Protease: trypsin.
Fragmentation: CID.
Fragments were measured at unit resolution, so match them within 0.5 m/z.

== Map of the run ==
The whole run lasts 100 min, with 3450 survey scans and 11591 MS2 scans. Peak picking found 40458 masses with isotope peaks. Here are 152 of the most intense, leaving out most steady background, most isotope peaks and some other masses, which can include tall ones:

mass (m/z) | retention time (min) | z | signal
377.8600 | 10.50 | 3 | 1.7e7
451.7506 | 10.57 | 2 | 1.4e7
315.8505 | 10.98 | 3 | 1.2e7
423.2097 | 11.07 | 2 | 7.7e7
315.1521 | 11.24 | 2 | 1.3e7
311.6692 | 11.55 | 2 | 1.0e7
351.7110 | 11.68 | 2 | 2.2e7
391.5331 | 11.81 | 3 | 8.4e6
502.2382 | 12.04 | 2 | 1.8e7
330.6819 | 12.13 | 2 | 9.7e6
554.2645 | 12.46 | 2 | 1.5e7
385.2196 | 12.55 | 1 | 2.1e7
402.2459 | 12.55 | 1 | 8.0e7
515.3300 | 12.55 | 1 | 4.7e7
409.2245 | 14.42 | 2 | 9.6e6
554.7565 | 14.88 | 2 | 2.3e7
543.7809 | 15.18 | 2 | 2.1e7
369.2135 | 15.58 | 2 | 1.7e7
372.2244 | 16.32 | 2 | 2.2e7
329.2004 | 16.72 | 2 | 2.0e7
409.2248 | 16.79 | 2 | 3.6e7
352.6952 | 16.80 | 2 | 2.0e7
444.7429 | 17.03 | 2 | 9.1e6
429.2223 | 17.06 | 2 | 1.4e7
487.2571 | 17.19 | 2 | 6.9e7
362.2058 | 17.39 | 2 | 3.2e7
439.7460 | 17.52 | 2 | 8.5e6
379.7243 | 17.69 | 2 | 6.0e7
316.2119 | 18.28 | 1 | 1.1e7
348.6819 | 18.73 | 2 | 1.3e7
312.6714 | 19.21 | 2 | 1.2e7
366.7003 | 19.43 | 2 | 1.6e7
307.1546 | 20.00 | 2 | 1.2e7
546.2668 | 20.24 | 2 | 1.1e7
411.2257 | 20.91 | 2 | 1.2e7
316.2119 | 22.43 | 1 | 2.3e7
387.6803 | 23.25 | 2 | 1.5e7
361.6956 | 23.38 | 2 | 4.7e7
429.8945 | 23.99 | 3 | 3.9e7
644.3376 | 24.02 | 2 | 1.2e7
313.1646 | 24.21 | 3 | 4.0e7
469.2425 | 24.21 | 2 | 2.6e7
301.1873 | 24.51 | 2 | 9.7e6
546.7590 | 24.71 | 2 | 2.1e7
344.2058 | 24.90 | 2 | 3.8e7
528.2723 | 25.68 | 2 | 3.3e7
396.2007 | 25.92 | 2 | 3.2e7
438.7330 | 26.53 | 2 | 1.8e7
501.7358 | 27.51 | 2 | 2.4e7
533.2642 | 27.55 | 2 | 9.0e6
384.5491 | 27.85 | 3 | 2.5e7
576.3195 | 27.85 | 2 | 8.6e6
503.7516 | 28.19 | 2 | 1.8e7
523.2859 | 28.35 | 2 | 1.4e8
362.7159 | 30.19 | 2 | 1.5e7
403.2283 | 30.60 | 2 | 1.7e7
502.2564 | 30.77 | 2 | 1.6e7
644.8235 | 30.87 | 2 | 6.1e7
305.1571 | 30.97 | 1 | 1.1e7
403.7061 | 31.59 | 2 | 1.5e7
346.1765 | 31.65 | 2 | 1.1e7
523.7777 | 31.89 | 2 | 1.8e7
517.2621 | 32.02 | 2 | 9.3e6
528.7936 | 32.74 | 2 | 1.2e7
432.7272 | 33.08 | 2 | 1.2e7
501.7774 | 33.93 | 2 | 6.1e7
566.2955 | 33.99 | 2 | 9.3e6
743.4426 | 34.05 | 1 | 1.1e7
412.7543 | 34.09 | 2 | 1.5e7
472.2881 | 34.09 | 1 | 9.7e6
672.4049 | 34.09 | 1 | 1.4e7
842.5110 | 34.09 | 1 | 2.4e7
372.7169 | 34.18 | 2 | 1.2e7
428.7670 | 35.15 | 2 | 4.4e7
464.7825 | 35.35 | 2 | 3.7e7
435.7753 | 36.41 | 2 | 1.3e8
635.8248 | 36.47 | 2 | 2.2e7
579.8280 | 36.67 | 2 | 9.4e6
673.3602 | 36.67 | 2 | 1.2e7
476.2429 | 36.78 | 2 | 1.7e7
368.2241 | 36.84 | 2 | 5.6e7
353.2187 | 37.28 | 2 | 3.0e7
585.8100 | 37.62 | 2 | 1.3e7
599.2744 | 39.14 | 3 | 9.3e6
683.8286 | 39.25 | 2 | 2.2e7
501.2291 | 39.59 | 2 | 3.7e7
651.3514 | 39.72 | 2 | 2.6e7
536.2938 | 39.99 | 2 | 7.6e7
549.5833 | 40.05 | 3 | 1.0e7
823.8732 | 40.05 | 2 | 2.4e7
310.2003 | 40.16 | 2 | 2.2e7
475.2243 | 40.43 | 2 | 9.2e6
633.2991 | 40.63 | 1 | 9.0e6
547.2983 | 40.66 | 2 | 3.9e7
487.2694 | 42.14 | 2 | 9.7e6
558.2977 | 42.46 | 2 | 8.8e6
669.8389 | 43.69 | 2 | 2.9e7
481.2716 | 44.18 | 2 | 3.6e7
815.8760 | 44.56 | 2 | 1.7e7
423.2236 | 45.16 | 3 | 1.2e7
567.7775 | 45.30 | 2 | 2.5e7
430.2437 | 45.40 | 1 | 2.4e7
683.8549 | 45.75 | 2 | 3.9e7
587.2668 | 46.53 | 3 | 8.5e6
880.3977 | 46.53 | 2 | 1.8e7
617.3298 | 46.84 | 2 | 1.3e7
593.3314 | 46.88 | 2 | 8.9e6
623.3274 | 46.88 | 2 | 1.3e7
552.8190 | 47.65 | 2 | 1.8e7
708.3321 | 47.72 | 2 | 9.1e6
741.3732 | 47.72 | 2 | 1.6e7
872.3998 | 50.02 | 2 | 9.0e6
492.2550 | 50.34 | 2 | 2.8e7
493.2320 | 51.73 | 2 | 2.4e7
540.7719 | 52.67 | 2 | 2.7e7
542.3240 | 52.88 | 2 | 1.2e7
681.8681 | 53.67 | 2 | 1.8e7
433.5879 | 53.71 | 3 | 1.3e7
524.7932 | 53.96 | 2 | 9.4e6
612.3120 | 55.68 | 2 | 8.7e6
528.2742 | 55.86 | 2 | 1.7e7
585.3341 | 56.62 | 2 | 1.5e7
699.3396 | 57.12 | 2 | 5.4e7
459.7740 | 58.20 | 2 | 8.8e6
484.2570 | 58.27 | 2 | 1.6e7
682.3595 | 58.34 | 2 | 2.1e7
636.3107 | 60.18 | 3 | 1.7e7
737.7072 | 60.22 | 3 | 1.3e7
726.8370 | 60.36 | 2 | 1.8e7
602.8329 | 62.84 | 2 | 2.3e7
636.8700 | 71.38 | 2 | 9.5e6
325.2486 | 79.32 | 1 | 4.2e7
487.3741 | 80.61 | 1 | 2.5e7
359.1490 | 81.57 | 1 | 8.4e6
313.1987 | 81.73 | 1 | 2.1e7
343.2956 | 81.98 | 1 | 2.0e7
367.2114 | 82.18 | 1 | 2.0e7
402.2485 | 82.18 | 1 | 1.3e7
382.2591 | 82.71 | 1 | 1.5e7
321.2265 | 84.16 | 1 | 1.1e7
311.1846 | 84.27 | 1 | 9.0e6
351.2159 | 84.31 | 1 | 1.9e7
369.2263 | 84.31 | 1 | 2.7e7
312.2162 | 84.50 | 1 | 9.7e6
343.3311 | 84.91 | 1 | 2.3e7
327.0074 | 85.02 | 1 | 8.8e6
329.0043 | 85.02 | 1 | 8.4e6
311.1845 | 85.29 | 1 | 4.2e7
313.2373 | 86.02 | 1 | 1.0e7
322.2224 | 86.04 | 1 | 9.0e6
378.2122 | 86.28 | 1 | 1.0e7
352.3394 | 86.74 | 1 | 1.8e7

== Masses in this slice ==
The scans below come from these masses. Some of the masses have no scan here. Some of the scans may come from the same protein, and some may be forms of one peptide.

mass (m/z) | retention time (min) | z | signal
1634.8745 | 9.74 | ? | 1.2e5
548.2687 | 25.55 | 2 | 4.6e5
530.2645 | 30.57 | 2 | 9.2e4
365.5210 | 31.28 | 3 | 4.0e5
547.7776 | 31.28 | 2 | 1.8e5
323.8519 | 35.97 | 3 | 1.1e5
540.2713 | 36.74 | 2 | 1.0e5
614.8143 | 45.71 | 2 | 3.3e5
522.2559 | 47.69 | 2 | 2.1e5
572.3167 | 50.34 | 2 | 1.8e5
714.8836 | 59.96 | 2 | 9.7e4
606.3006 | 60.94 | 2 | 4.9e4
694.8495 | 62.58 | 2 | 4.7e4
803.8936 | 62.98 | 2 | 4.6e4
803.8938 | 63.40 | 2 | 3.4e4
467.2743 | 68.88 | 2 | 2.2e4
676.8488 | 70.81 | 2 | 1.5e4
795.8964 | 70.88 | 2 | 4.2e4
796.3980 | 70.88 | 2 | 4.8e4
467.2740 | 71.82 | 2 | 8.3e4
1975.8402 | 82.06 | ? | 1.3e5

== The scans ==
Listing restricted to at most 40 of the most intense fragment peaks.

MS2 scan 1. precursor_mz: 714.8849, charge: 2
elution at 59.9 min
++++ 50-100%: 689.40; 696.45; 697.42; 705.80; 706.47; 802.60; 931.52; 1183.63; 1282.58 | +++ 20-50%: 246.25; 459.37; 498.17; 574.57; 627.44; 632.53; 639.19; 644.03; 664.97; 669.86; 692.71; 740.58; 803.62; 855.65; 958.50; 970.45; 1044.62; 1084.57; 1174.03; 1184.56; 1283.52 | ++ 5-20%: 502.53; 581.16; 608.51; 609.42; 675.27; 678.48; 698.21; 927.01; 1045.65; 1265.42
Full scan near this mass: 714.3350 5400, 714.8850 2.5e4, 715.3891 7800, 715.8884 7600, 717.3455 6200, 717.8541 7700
Candidates:
* AAIELELDDNVVK 99%
Source protein: Methyltransferase domain-containing protein (SAMN02745229_02741, A0A1M5ZVN8, Butyrivibrio fibrisolvens)
Peak labels:
m/z 689.40: y6+
m/z 1282.58: b12+
m/z 705.80: parent-H2O++
m/z 931.52: y8+
m/z 1183.63: b11+
m/z 802.60: y7+
m/z 740.58: b7+
m/z 803.62: y7+ M+1
m/z 498.17: b5+
m/z 1044.62: y9+
m/z 1283.52: b12+ M+1
m/z 459.37: y4+
m/z 574.57: y5+
m/z 855.65: b8+
m/z 1184.56: b11+ M+1
m/z 627.44: b6+
m/z 970.45: b9+
m/z 644.03: y11++
m/z 1084.57: b10+
m/z 246.25: y2+
m/z 1045.65: y9+ M+1

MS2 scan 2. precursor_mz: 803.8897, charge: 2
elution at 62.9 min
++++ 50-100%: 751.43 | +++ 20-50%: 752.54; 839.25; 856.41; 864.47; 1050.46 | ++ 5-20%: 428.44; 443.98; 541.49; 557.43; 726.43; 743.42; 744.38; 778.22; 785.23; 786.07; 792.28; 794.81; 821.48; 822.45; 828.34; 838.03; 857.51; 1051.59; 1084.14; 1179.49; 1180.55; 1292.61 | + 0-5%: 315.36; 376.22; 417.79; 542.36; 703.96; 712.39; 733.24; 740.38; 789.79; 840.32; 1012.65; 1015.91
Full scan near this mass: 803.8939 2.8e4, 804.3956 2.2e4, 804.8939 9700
Candidates:
* SNIIEWIPM[Oxidation]SGSEK 90%
Source protein: Methyltransferase domain-containing protein (SAMN02745229_02741, A0A1M5ZVN8, Butyrivibrio fibrisolvens)
Peak labels:
m/z 751.43: y7+
m/z 856.41: b7+
m/z 864.47: y8+
m/z 752.54: y7+ M+1
m/z 1050.46: y9+
m/z 743.42: b6+
m/z 1179.49: y10+
m/z 1180.55: y10+ M+1
m/z 857.51: b7+ M+1
m/z 557.43: b5+
m/z 1051.59: y9+ M+1
m/z 1292.61: y11+
m/z 744.38: b6+ M+1
m/z 428.44: b4+
m/z 726.43: b6-NH3+
m/z 733.24: y7-H2O+
m/z 315.36: b3+
m/z 376.22: y7++

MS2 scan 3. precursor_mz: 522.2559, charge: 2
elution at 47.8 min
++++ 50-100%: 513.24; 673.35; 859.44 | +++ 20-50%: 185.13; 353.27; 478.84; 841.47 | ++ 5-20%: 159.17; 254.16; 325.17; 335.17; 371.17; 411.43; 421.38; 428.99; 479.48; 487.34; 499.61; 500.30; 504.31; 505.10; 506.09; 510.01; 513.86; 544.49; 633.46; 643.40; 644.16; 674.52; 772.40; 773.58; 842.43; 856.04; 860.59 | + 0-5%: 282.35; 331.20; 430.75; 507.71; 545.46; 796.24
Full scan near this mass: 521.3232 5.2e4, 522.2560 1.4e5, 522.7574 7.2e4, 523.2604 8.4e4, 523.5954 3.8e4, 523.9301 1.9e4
Candidates:
* SPSVFDYTK 99%
Source protein: Glutamate--tRNA ligase (gltX, A0A1M5WLZ5, Butyrivibrio fibrisolvens)
Peak labels:
m/z 673.35: y5+
m/z 513.24: parent-H2O++
m/z 859.44: y7+
m/z 478.84: y8++
m/z 353.27: b4-H2O+
m/z 841.47: y7-H2O+
m/z 185.13: b2+
m/z 674.52: y5+ M+1
m/z 860.59: y7+ M+1
m/z 772.40: y6+
m/z 411.43: y3+
m/z 421.38: y7-H2O++
m/z 371.17: b4+
m/z 254.16: b3-H2O+
m/z 500.30: b5-H2O+
m/z 633.46: b6+
m/z 773.58: y6+ M+1
m/z 796.24: b7+

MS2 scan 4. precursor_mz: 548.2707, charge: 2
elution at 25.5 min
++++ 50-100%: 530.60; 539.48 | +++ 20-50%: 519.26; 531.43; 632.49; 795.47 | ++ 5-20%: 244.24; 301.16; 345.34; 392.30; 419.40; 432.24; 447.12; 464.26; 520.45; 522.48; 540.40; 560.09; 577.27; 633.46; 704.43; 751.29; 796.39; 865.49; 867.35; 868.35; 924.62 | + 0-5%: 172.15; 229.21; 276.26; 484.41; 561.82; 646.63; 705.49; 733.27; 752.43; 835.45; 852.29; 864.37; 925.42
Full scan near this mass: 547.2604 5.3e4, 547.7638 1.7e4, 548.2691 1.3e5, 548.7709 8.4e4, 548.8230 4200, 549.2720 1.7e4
Candidates:
* GNEYISSTPK 99%
Source protein: Glutamate--tRNA ligase (gltX, A0A1M5WLZ5, Butyrivibrio fibrisolvens)
Peak labels:
m/z 539.48: parent-H2O++
m/z 519.26: y5+
m/z 795.47: y7+
m/z 632.49: y6+
m/z 345.34: y3+
m/z 447.12: b4-NH3+
m/z 577.27: b5+
m/z 464.26: b4+
m/z 924.62: y8+
m/z 751.29: b7+
m/z 432.24: y4+
m/z 633.46: y6+ M+1
m/z 796.39: y7+ M+1
m/z 244.24: y2+
m/z 301.16: b3+
m/z 520.45: y5+ M+1
m/z 852.29: b8+
m/z 733.27: b7-H2O+
m/z 835.45: b8-NH3+
m/z 172.15: b2+
m/z 752.43: b7+ M+1

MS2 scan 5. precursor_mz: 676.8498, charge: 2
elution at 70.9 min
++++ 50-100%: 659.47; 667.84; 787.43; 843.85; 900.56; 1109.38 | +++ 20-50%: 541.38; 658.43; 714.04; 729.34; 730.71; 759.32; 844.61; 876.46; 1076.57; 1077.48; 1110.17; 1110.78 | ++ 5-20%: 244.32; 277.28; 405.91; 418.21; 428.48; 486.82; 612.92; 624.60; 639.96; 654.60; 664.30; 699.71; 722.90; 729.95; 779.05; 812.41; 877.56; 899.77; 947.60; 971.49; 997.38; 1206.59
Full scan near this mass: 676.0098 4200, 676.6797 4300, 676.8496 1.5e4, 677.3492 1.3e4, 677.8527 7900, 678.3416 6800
Candidates:
* LYEAFGWEIPK 98%
Source protein: Glutamate--tRNA ligase (gltX, A0A1M5WLZ5, Butyrivibrio fibrisolvens)
Peak labels:
m/z 667.84: parent-H2O++
m/z 1109.38: b9+
m/z 729.34: y6+
m/z 1076.57: y9+
m/z 876.46: y7+
m/z 1077.48: y9+ M+1
m/z 947.60: y8+
m/z 877.56: y7+ M+1
m/z 244.32: y2+
m/z 277.28: b2+
m/z 1206.59: b10+

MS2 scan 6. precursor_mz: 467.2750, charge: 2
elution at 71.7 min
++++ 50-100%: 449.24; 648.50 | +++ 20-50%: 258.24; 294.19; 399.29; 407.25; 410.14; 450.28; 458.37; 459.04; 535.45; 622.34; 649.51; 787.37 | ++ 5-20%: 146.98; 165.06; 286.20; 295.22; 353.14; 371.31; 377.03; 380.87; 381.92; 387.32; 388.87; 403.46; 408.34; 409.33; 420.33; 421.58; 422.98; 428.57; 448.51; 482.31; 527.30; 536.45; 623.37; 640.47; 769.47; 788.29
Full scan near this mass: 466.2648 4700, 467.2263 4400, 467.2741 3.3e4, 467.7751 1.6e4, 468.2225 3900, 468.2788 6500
Candidates:
* N[Deamidated]GLIQIFK 98%
Source protein: Methyltransferase domain-containing protein (SAMN02745229_02741, A0A1M5ZVN8, Butyrivibrio fibrisolvens)
Peak labels:
m/z 648.50: y5+
m/z 535.45: y4+
m/z 787.37: b7+
m/z 294.19: y2+
m/z 458.37: parent-H2O++
m/z 649.51: y5+ M+1
m/z 258.24: a3+
m/z 407.25: y3+
m/z 410.14: y7++
m/z 622.34: b6-H2O+
m/z 399.29: b4+
m/z 286.20: b3+
m/z 640.47: b6+
m/z 769.47: b7-H2O+
m/z 146.98: y1+
m/z 536.45: y4+ M+1
m/z 408.34: y3+ M+1
m/z 527.30: b5+
m/z 788.29: b7+ M+1

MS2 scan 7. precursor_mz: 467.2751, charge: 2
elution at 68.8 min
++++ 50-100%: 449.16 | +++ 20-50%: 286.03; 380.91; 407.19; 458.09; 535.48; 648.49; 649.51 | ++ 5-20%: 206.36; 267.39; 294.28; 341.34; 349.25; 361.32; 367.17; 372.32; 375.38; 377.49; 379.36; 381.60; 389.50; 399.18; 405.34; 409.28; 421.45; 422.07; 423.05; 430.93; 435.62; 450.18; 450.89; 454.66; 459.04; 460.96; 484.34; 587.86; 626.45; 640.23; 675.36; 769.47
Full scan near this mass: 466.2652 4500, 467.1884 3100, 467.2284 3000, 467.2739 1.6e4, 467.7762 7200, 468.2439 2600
Same precursor as scan 6, but 3 min earlier. The peaks in common include that scan's b3+, b4+, b6+, y2+, y3+, y4+ and y5+.
Candidates:
* N[Deamidated]GLIQIFK 95%
Source protein: Methyltransferase domain-containing protein (SAMN02745229_02741, A0A1M5ZVN8, Butyrivibrio fibrisolvens)
Peak labels:
m/z 535.48: y4+
m/z 458.09: parent-H2O++
m/z 648.49: y5+
m/z 407.19: y3+
m/z 286.03: b3+
m/z 399.18: b4+
m/z 640.23: b6+
m/z 294.28: y2+
m/z 769.47: b7-H2O+

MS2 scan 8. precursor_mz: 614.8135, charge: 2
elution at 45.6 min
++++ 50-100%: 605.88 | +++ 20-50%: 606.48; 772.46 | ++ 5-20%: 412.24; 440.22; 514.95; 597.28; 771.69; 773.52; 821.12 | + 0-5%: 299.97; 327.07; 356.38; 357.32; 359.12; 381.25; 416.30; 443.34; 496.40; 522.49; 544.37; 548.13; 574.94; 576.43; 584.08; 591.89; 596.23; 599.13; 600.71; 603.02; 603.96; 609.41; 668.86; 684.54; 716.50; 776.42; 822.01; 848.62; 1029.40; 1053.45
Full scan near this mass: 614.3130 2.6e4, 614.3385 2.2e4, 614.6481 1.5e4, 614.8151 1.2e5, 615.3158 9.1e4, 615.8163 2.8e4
Candidates:
* QASGIYLDYAK 99%
Source protein: Glutamate--tRNA ligase (gltX, A0A1M5WLZ5, Butyrivibrio fibrisolvens)
Peak labels:
m/z 605.88: parent-H2O++
m/z 772.46: y6+
m/z 440.22: b5-NH3+
m/z 773.52: y6+ M+1
m/z 496.40: y4+
m/z 327.07: b4-NH3+
m/z 381.25: y3+
m/z 609.41: y5+

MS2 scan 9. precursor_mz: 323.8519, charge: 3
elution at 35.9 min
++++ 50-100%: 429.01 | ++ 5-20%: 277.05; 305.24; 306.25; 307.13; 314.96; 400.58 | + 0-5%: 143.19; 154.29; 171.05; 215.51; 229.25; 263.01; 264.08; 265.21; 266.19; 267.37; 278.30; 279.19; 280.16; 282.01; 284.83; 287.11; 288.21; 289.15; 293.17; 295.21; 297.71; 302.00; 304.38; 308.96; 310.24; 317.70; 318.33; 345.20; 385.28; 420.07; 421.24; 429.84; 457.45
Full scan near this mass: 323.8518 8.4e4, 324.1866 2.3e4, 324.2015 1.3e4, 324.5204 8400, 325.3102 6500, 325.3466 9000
Candidates:
* IGVDKFYK 65%
Source protein: Methyltransferase domain-containing protein (SAMN02745229_02741, A0A1M5ZVN8, Butyrivibrio fibrisolvens), if the peptide is right
Peak labels:
m/z 429.01: y7++
m/z 400.58: y6++
m/z 171.05: b2+

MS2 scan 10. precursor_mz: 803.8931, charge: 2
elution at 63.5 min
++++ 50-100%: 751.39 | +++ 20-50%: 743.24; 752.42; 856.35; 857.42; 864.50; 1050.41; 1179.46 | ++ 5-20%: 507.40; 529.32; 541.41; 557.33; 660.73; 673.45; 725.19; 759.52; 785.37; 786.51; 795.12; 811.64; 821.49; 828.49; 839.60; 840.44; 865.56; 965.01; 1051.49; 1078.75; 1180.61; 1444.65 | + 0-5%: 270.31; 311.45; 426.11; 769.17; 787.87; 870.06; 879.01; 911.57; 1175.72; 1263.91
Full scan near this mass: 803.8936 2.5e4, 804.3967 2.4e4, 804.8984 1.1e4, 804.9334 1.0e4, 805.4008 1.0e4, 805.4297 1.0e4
The same precursor as scan 2. Shared peaks include scan 2's b5+, b6+, b7+, y7+, y8+, y9+ and y10+.
Candidates:
* SNIIEWIPM[Oxidation]SGSEK 90%
Source protein: Methyltransferase domain-containing protein (SAMN02745229_02741, A0A1M5ZVN8, Butyrivibrio fibrisolvens)
Peak labels:
m/z 751.39: y7+
m/z 856.35: b7+
m/z 864.50: y8+
m/z 1050.41: y9+
m/z 1179.46: y10+
m/z 752.42: y7+ M+1
m/z 743.24: b6+
m/z 857.42: b7+ M+1
m/z 557.33: b5+
m/z 507.40: y5+
m/z 828.49: a7+
m/z 1180.61: y10+ M+1
m/z 865.56: y8+ M+1
m/z 839.60: b7-NH3+
m/z 795.12: parent-H2O++
m/z 725.19: b6-H2O+
m/z 840.44: b7-NH3+ M+1
m/z 529.32: a5+
m/z 1051.49: y9+ M+1

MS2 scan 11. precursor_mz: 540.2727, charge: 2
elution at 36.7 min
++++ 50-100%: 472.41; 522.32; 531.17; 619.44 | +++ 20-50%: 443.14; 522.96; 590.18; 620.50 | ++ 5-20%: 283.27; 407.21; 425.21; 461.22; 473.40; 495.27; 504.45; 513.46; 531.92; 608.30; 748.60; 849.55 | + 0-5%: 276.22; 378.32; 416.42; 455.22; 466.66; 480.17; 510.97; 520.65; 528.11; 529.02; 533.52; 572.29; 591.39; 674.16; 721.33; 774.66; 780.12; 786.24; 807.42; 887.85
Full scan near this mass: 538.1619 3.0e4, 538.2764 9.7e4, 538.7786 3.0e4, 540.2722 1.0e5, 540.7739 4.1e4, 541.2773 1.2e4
Candidates:
* ETTEFPVTR 99%
Source protein: Adenylosuccinate synthetase (purA, A0A1M5YHH9, Butyrivibrio fibrisolvens)
Peak labels:
m/z 472.41: y4+
m/z 619.44: y5+
m/z 531.17: parent-H2O++
m/z 443.14: b4-H2O+
m/z 620.50: y5+ M+1
m/z 425.21: y7++
m/z 473.40: y4+ M+1
m/z 461.22: b4+
m/z 849.55: y7+
m/z 748.60: y6+
m/z 608.30: b5+
m/z 276.22: y2+

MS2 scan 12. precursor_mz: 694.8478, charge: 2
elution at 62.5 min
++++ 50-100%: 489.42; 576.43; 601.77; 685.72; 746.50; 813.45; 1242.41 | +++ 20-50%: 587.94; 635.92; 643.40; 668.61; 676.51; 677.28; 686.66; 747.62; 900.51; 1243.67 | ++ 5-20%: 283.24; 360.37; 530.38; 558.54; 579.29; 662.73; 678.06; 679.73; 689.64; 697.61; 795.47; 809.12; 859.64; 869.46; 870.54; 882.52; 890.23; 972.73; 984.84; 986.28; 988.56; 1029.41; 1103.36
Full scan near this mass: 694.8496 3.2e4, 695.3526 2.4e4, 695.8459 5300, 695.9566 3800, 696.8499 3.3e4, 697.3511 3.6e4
Candidates:
* DVADELGLSENVK 99%
Source protein: Xylulose kinase (xylB, A0A1M5ZXK1, Butyrivibrio fibrisolvens)
Peak labels:
m/z 576.43: y5+
m/z 685.72: parent-H2O++
m/z 813.45: b8+
m/z 489.42: y4+
m/z 746.50: y7+
m/z 643.40: b6+
m/z 900.51: b9+
m/z 587.94: y11++
m/z 747.62: y7+ M+1
m/z 859.64: y8+
m/z 689.64: y6+
m/z 988.56: y9+
m/z 360.37: y3+
m/z 530.38: b5+
m/z 882.52: b9-H2O+
m/z 1029.41: b10+
m/z 795.47: b8-H2O+

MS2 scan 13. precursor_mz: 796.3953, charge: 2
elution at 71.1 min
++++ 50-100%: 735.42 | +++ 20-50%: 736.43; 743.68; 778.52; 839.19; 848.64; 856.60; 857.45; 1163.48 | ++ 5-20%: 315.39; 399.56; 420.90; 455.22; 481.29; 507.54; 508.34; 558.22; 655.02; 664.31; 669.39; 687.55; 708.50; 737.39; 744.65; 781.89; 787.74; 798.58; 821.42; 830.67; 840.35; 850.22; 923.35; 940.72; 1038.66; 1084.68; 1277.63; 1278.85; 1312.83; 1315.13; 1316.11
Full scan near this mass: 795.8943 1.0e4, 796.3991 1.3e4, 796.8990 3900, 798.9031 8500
Candidates:
* SNIIEWIPMSGSEK with an M+1 precursor 60%
* SN[Deamidated]IIEWIPMSGSEK 15%
Source protein: Methyltransferase domain-containing protein (SAMN02745229_02741, A0A1M5ZVN8, Butyrivibrio fibrisolvens), if the peptide is right
Peak labels (first sequence):
m/z 735.42: y7+
m/z 856.60: b7+
m/z 1163.48: y10+
m/z 848.64: y8+
m/z 736.43: y7+ M+1
m/z 743.68: b6+
m/z 315.39: b3+
m/z 1084.68: b9+
m/z 507.54: y5+
m/z 744.65: b6+ M+1
m/z 830.67: y8-H2O+

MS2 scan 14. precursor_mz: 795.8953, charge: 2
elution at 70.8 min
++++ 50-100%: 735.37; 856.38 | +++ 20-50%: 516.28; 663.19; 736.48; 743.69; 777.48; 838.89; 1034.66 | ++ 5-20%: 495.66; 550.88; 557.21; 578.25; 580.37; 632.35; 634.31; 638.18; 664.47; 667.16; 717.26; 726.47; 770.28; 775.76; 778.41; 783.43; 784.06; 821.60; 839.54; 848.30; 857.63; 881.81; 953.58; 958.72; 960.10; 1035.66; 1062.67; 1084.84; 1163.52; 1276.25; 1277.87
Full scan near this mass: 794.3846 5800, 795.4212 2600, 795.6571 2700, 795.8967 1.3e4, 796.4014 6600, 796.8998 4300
Against scan 2, this peptide measures about 15.99 Da lighter. Shared peaks include that scan's b5+ and b7+. Shifted by that mass: that scan's y7+ to 735.37, y8+ to 848.30, y9+ to 1034.66, y10+ to 1163.52.
Candidates:
* SNIIEWIPMSGSEK 99%
Source protein: Methyltransferase domain-containing protein (SAMN02745229_02741, A0A1M5ZVN8, Butyrivibrio fibrisolvens)
Peak labels:
m/z 735.37: y7+
m/z 856.38: b7+
m/z 1034.66: y9+
m/z 736.48: y7+ M+1
m/z 1163.52: y10+
m/z 848.30: y8+
m/z 1035.66: y9+ M+1
m/z 839.54: b7-NH3+
m/z 717.26: y7-H2O+
m/z 638.18: y6+
m/z 726.47: b6-NH3+
m/z 557.21: b5+
m/z 953.58: b8+

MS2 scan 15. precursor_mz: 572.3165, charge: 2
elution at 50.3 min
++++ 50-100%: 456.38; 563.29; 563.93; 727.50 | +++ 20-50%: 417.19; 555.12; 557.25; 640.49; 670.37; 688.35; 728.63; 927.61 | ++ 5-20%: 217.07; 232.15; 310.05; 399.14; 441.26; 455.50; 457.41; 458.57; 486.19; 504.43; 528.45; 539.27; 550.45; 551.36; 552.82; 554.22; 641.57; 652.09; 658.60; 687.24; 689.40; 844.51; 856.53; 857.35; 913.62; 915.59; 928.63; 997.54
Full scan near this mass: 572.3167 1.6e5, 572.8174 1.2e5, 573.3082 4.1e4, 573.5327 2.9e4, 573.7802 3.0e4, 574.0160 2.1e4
Candidates:
* TDAESALPVLK 99%
Source protein: Glutamate--tRNA ligase (gltX, A0A1M5WLZ5, Butyrivibrio fibrisolvens)
Peak labels:
m/z 456.38: y4+
m/z 727.50: y7+
m/z 563.29: parent-H2O++
m/z 688.35: b7+
m/z 640.49: y6+
m/z 417.19: b4+
m/z 927.61: y9+
m/z 670.37: b7-H2O+
m/z 728.63: y7+ M+1
m/z 557.25: b6-H2O+
m/z 689.40: b7+ M+1
m/z 457.41: y4+ M+1
m/z 217.07: b2+
m/z 856.53: y8+
m/z 997.54: b10+
m/z 399.14: b4-H2O+
m/z 928.63: y9+ M+1
m/z 486.19: b5-H2O+
m/z 641.57: y6+ M+1

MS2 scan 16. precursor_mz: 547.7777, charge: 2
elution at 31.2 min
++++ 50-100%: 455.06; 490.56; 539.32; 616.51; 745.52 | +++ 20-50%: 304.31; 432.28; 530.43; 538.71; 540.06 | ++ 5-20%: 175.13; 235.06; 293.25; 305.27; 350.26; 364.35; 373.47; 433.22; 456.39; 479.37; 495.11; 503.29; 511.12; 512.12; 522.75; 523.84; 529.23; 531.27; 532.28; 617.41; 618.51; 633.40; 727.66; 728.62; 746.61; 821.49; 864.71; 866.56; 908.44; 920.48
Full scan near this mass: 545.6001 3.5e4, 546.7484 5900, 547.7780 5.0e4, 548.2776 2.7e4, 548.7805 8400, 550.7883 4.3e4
Candidates:
* DAYEALKER 99%
Source protein: Methyltransferase domain-containing protein (SAMN02745229_02741, A0A1M5ZVN8, Butyrivibrio fibrisolvens)
Peak labels:
m/z 455.06: y7++
m/z 490.56: y8++
m/z 616.51: y5+
m/z 745.52: y6+
m/z 538.71: parent-H2O++
m/z 432.28: y3+
m/z 304.31: y2+
m/z 364.35: y6-H2O++
m/z 617.41: y5+ M+1
m/z 920.48: b8+
m/z 175.13: y1+
m/z 373.47: y6++
m/z 908.44: y7+
m/z 746.61: y6+ M+1
m/z 532.28: b5-H2O+
m/z 350.26: b3+
m/z 728.62: y6-NH3+
m/z 479.37: b4+
m/z 433.22: y3+ M+1
m/z 727.66: y6-H2O+

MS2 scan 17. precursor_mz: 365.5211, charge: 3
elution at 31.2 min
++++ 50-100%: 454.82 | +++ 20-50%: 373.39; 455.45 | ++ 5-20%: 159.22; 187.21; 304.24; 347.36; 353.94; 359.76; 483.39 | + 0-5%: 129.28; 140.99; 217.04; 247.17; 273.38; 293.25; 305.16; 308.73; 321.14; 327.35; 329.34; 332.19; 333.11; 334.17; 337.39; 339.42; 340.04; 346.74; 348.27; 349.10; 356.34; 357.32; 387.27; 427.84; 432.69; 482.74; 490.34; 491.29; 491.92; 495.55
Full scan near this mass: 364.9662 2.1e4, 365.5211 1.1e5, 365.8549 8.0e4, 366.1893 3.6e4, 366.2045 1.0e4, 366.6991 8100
Same neutral mass as scan 16, in a different charge state and at about the same time. Recurring here: scan 16's y2+, y6++, y7++ and y8++.
Candidates:
* DAYEALKER 99%
Source protein: Methyltransferase domain-containing protein (SAMN02745229_02741, A0A1M5ZVN8, Butyrivibrio fibrisolvens)
Peak labels:
m/z 454.82: y7++
m/z 373.39: y6++
m/z 159.22: a2+
m/z 187.21: b2+
m/z 304.24: y2+
m/z 490.34: y8++
m/z 308.73: y5++

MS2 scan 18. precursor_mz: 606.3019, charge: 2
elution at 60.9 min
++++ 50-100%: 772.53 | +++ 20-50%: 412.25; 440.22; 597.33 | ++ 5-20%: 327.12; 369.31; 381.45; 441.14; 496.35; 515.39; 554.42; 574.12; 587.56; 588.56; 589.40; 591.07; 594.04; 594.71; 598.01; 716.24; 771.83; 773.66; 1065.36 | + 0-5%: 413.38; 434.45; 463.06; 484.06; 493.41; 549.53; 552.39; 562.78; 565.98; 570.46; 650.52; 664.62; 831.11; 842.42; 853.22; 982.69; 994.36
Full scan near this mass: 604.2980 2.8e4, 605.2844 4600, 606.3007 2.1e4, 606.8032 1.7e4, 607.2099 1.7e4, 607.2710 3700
Candidates:
* [Gln->pyro-Glu]-QASGIYLDYAK 99%
Source protein: Glutamate--tRNA ligase (gltX, A0A1M5WLZ5, Butyrivibrio fibrisolvens)
Peak labels:
m/z 772.53: y6+
m/z 440.22: b5+
m/z 597.33: parent-H2O++
m/z 412.25: a5+
m/z 773.66: y6+ M+1
m/z 716.24: b7+
m/z 1065.36: b10+
m/z 496.35: y4+
m/z 327.12: b4+
m/z 515.39: y9++
m/z 441.14: b5+ M+1
m/z 994.36: b9+

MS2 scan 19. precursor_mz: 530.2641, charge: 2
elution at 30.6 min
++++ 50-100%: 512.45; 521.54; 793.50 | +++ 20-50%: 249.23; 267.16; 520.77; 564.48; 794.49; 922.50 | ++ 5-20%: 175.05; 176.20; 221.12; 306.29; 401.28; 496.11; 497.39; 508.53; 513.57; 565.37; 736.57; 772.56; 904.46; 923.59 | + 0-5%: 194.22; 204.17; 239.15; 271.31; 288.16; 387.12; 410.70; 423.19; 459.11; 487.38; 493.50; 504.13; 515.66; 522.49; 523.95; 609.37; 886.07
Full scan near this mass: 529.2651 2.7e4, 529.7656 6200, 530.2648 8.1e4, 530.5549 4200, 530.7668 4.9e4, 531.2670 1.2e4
Candidates:
* HEGGDYILR 99%
Source protein: Glutamate--tRNA ligase (gltX, A0A1M5WLZ5, Butyrivibrio fibrisolvens)
Peak labels:
m/z 793.50: y7+
m/z 521.54: parent-H2O++
m/z 922.50: y8+
m/z 794.49: y7+ M+1
m/z 267.16: b2+
m/z 564.48: y4+
m/z 249.23: b2-H2O+
m/z 923.59: y8+ M+1
m/z 496.11: b5+
m/z 306.29: b3-H2O+
m/z 772.56: b7+
m/z 565.37: y4+ M+1
m/z 175.05: y1+
m/z 904.46: y8-H2O+
m/z 736.57: y6+
m/z 401.28: y3+
m/z 239.15: a2+
m/z 288.16: y2+
m/z 271.31: y2-NH3+

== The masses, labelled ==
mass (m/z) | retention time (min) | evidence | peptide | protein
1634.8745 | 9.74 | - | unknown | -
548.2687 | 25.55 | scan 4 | GNEYISSTPK | gltX
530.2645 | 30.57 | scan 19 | HEGGDYILR | gltX
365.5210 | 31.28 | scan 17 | DAYEALKER | Methyltransferase domain-containing protein (A0A1M5ZVN8)
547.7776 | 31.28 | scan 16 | DAYEALKER | Methyltransferase domain-containing protein (A0A1M5ZVN8)
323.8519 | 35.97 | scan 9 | IGVDKFYK (uncertain) | Methyltransferase domain-containing protein (A0A1M5ZVN8), if the peptide is right
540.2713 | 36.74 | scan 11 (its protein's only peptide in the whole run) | ETTEFPVTR | purA (rests on one peptide)
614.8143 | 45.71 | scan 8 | QASGIYLDYAK | gltX
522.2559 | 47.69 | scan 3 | SPSVFDYTK | gltX
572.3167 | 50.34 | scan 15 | TDAESALPVLK | gltX
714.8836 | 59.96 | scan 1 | AAIELELDDNVVK | Methyltransferase domain-containing protein (A0A1M5ZVN8)
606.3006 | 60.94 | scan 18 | [Gln->pyro-Glu]-QASGIYLDYAK | gltX
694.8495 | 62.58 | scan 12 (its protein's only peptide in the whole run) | DVADELGLSENVK | xylB (rests on one peptide)
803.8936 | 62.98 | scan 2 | SNIIEWIPM[Oxidation]SGSEK | Methyltransferase domain-containing protein (A0A1M5ZVN8)
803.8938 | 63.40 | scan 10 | SNIIEWIPM[Oxidation]SGSEK | Methyltransferase domain-containing protein (A0A1M5ZVN8)
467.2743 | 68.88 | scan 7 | N[Deamidated]GLIQIFK | Methyltransferase domain-containing protein (A0A1M5ZVN8)
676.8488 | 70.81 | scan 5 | LYEAFGWEIPK | gltX
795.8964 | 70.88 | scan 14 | SNIIEWIPMSGSEK | Methyltransferase domain-containing protein (A0A1M5ZVN8)
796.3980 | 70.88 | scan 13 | SNIIEWIPMSGSEK with an M+1 precursor (uncertain) | Methyltransferase domain-containing protein (A0A1M5ZVN8), if the peptide is right
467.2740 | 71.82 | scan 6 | N[Deamidated]GLIQIFK | Methyltransferase domain-containing protein (A0A1M5ZVN8)
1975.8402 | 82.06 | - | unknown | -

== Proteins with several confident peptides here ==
- Scans 1, 2, 6, 7, 10, 14, 16 and 17: 4 peptides of Methyltransferase domain-containing protein (SAMN02745229_02741, A0A1M5ZVN8, Butyrivibrio fibrisolvens). These scans cover residues 65-78, 223-230, 358-366 and 580-592 of its 723 residues. Scans 9 and 13 may belong here too.
- Scans 3, 4, 5, 8, 15, 18 and 19: 6 peptides of Glutamate--tRNA ligase (gltX, A0A1M5WLZ5, Butyrivibrio fibrisolvens). These scans cover residues 34-42, 89-99, 216-225, 229-239, 311-319 and 396-406 of its 484 residues.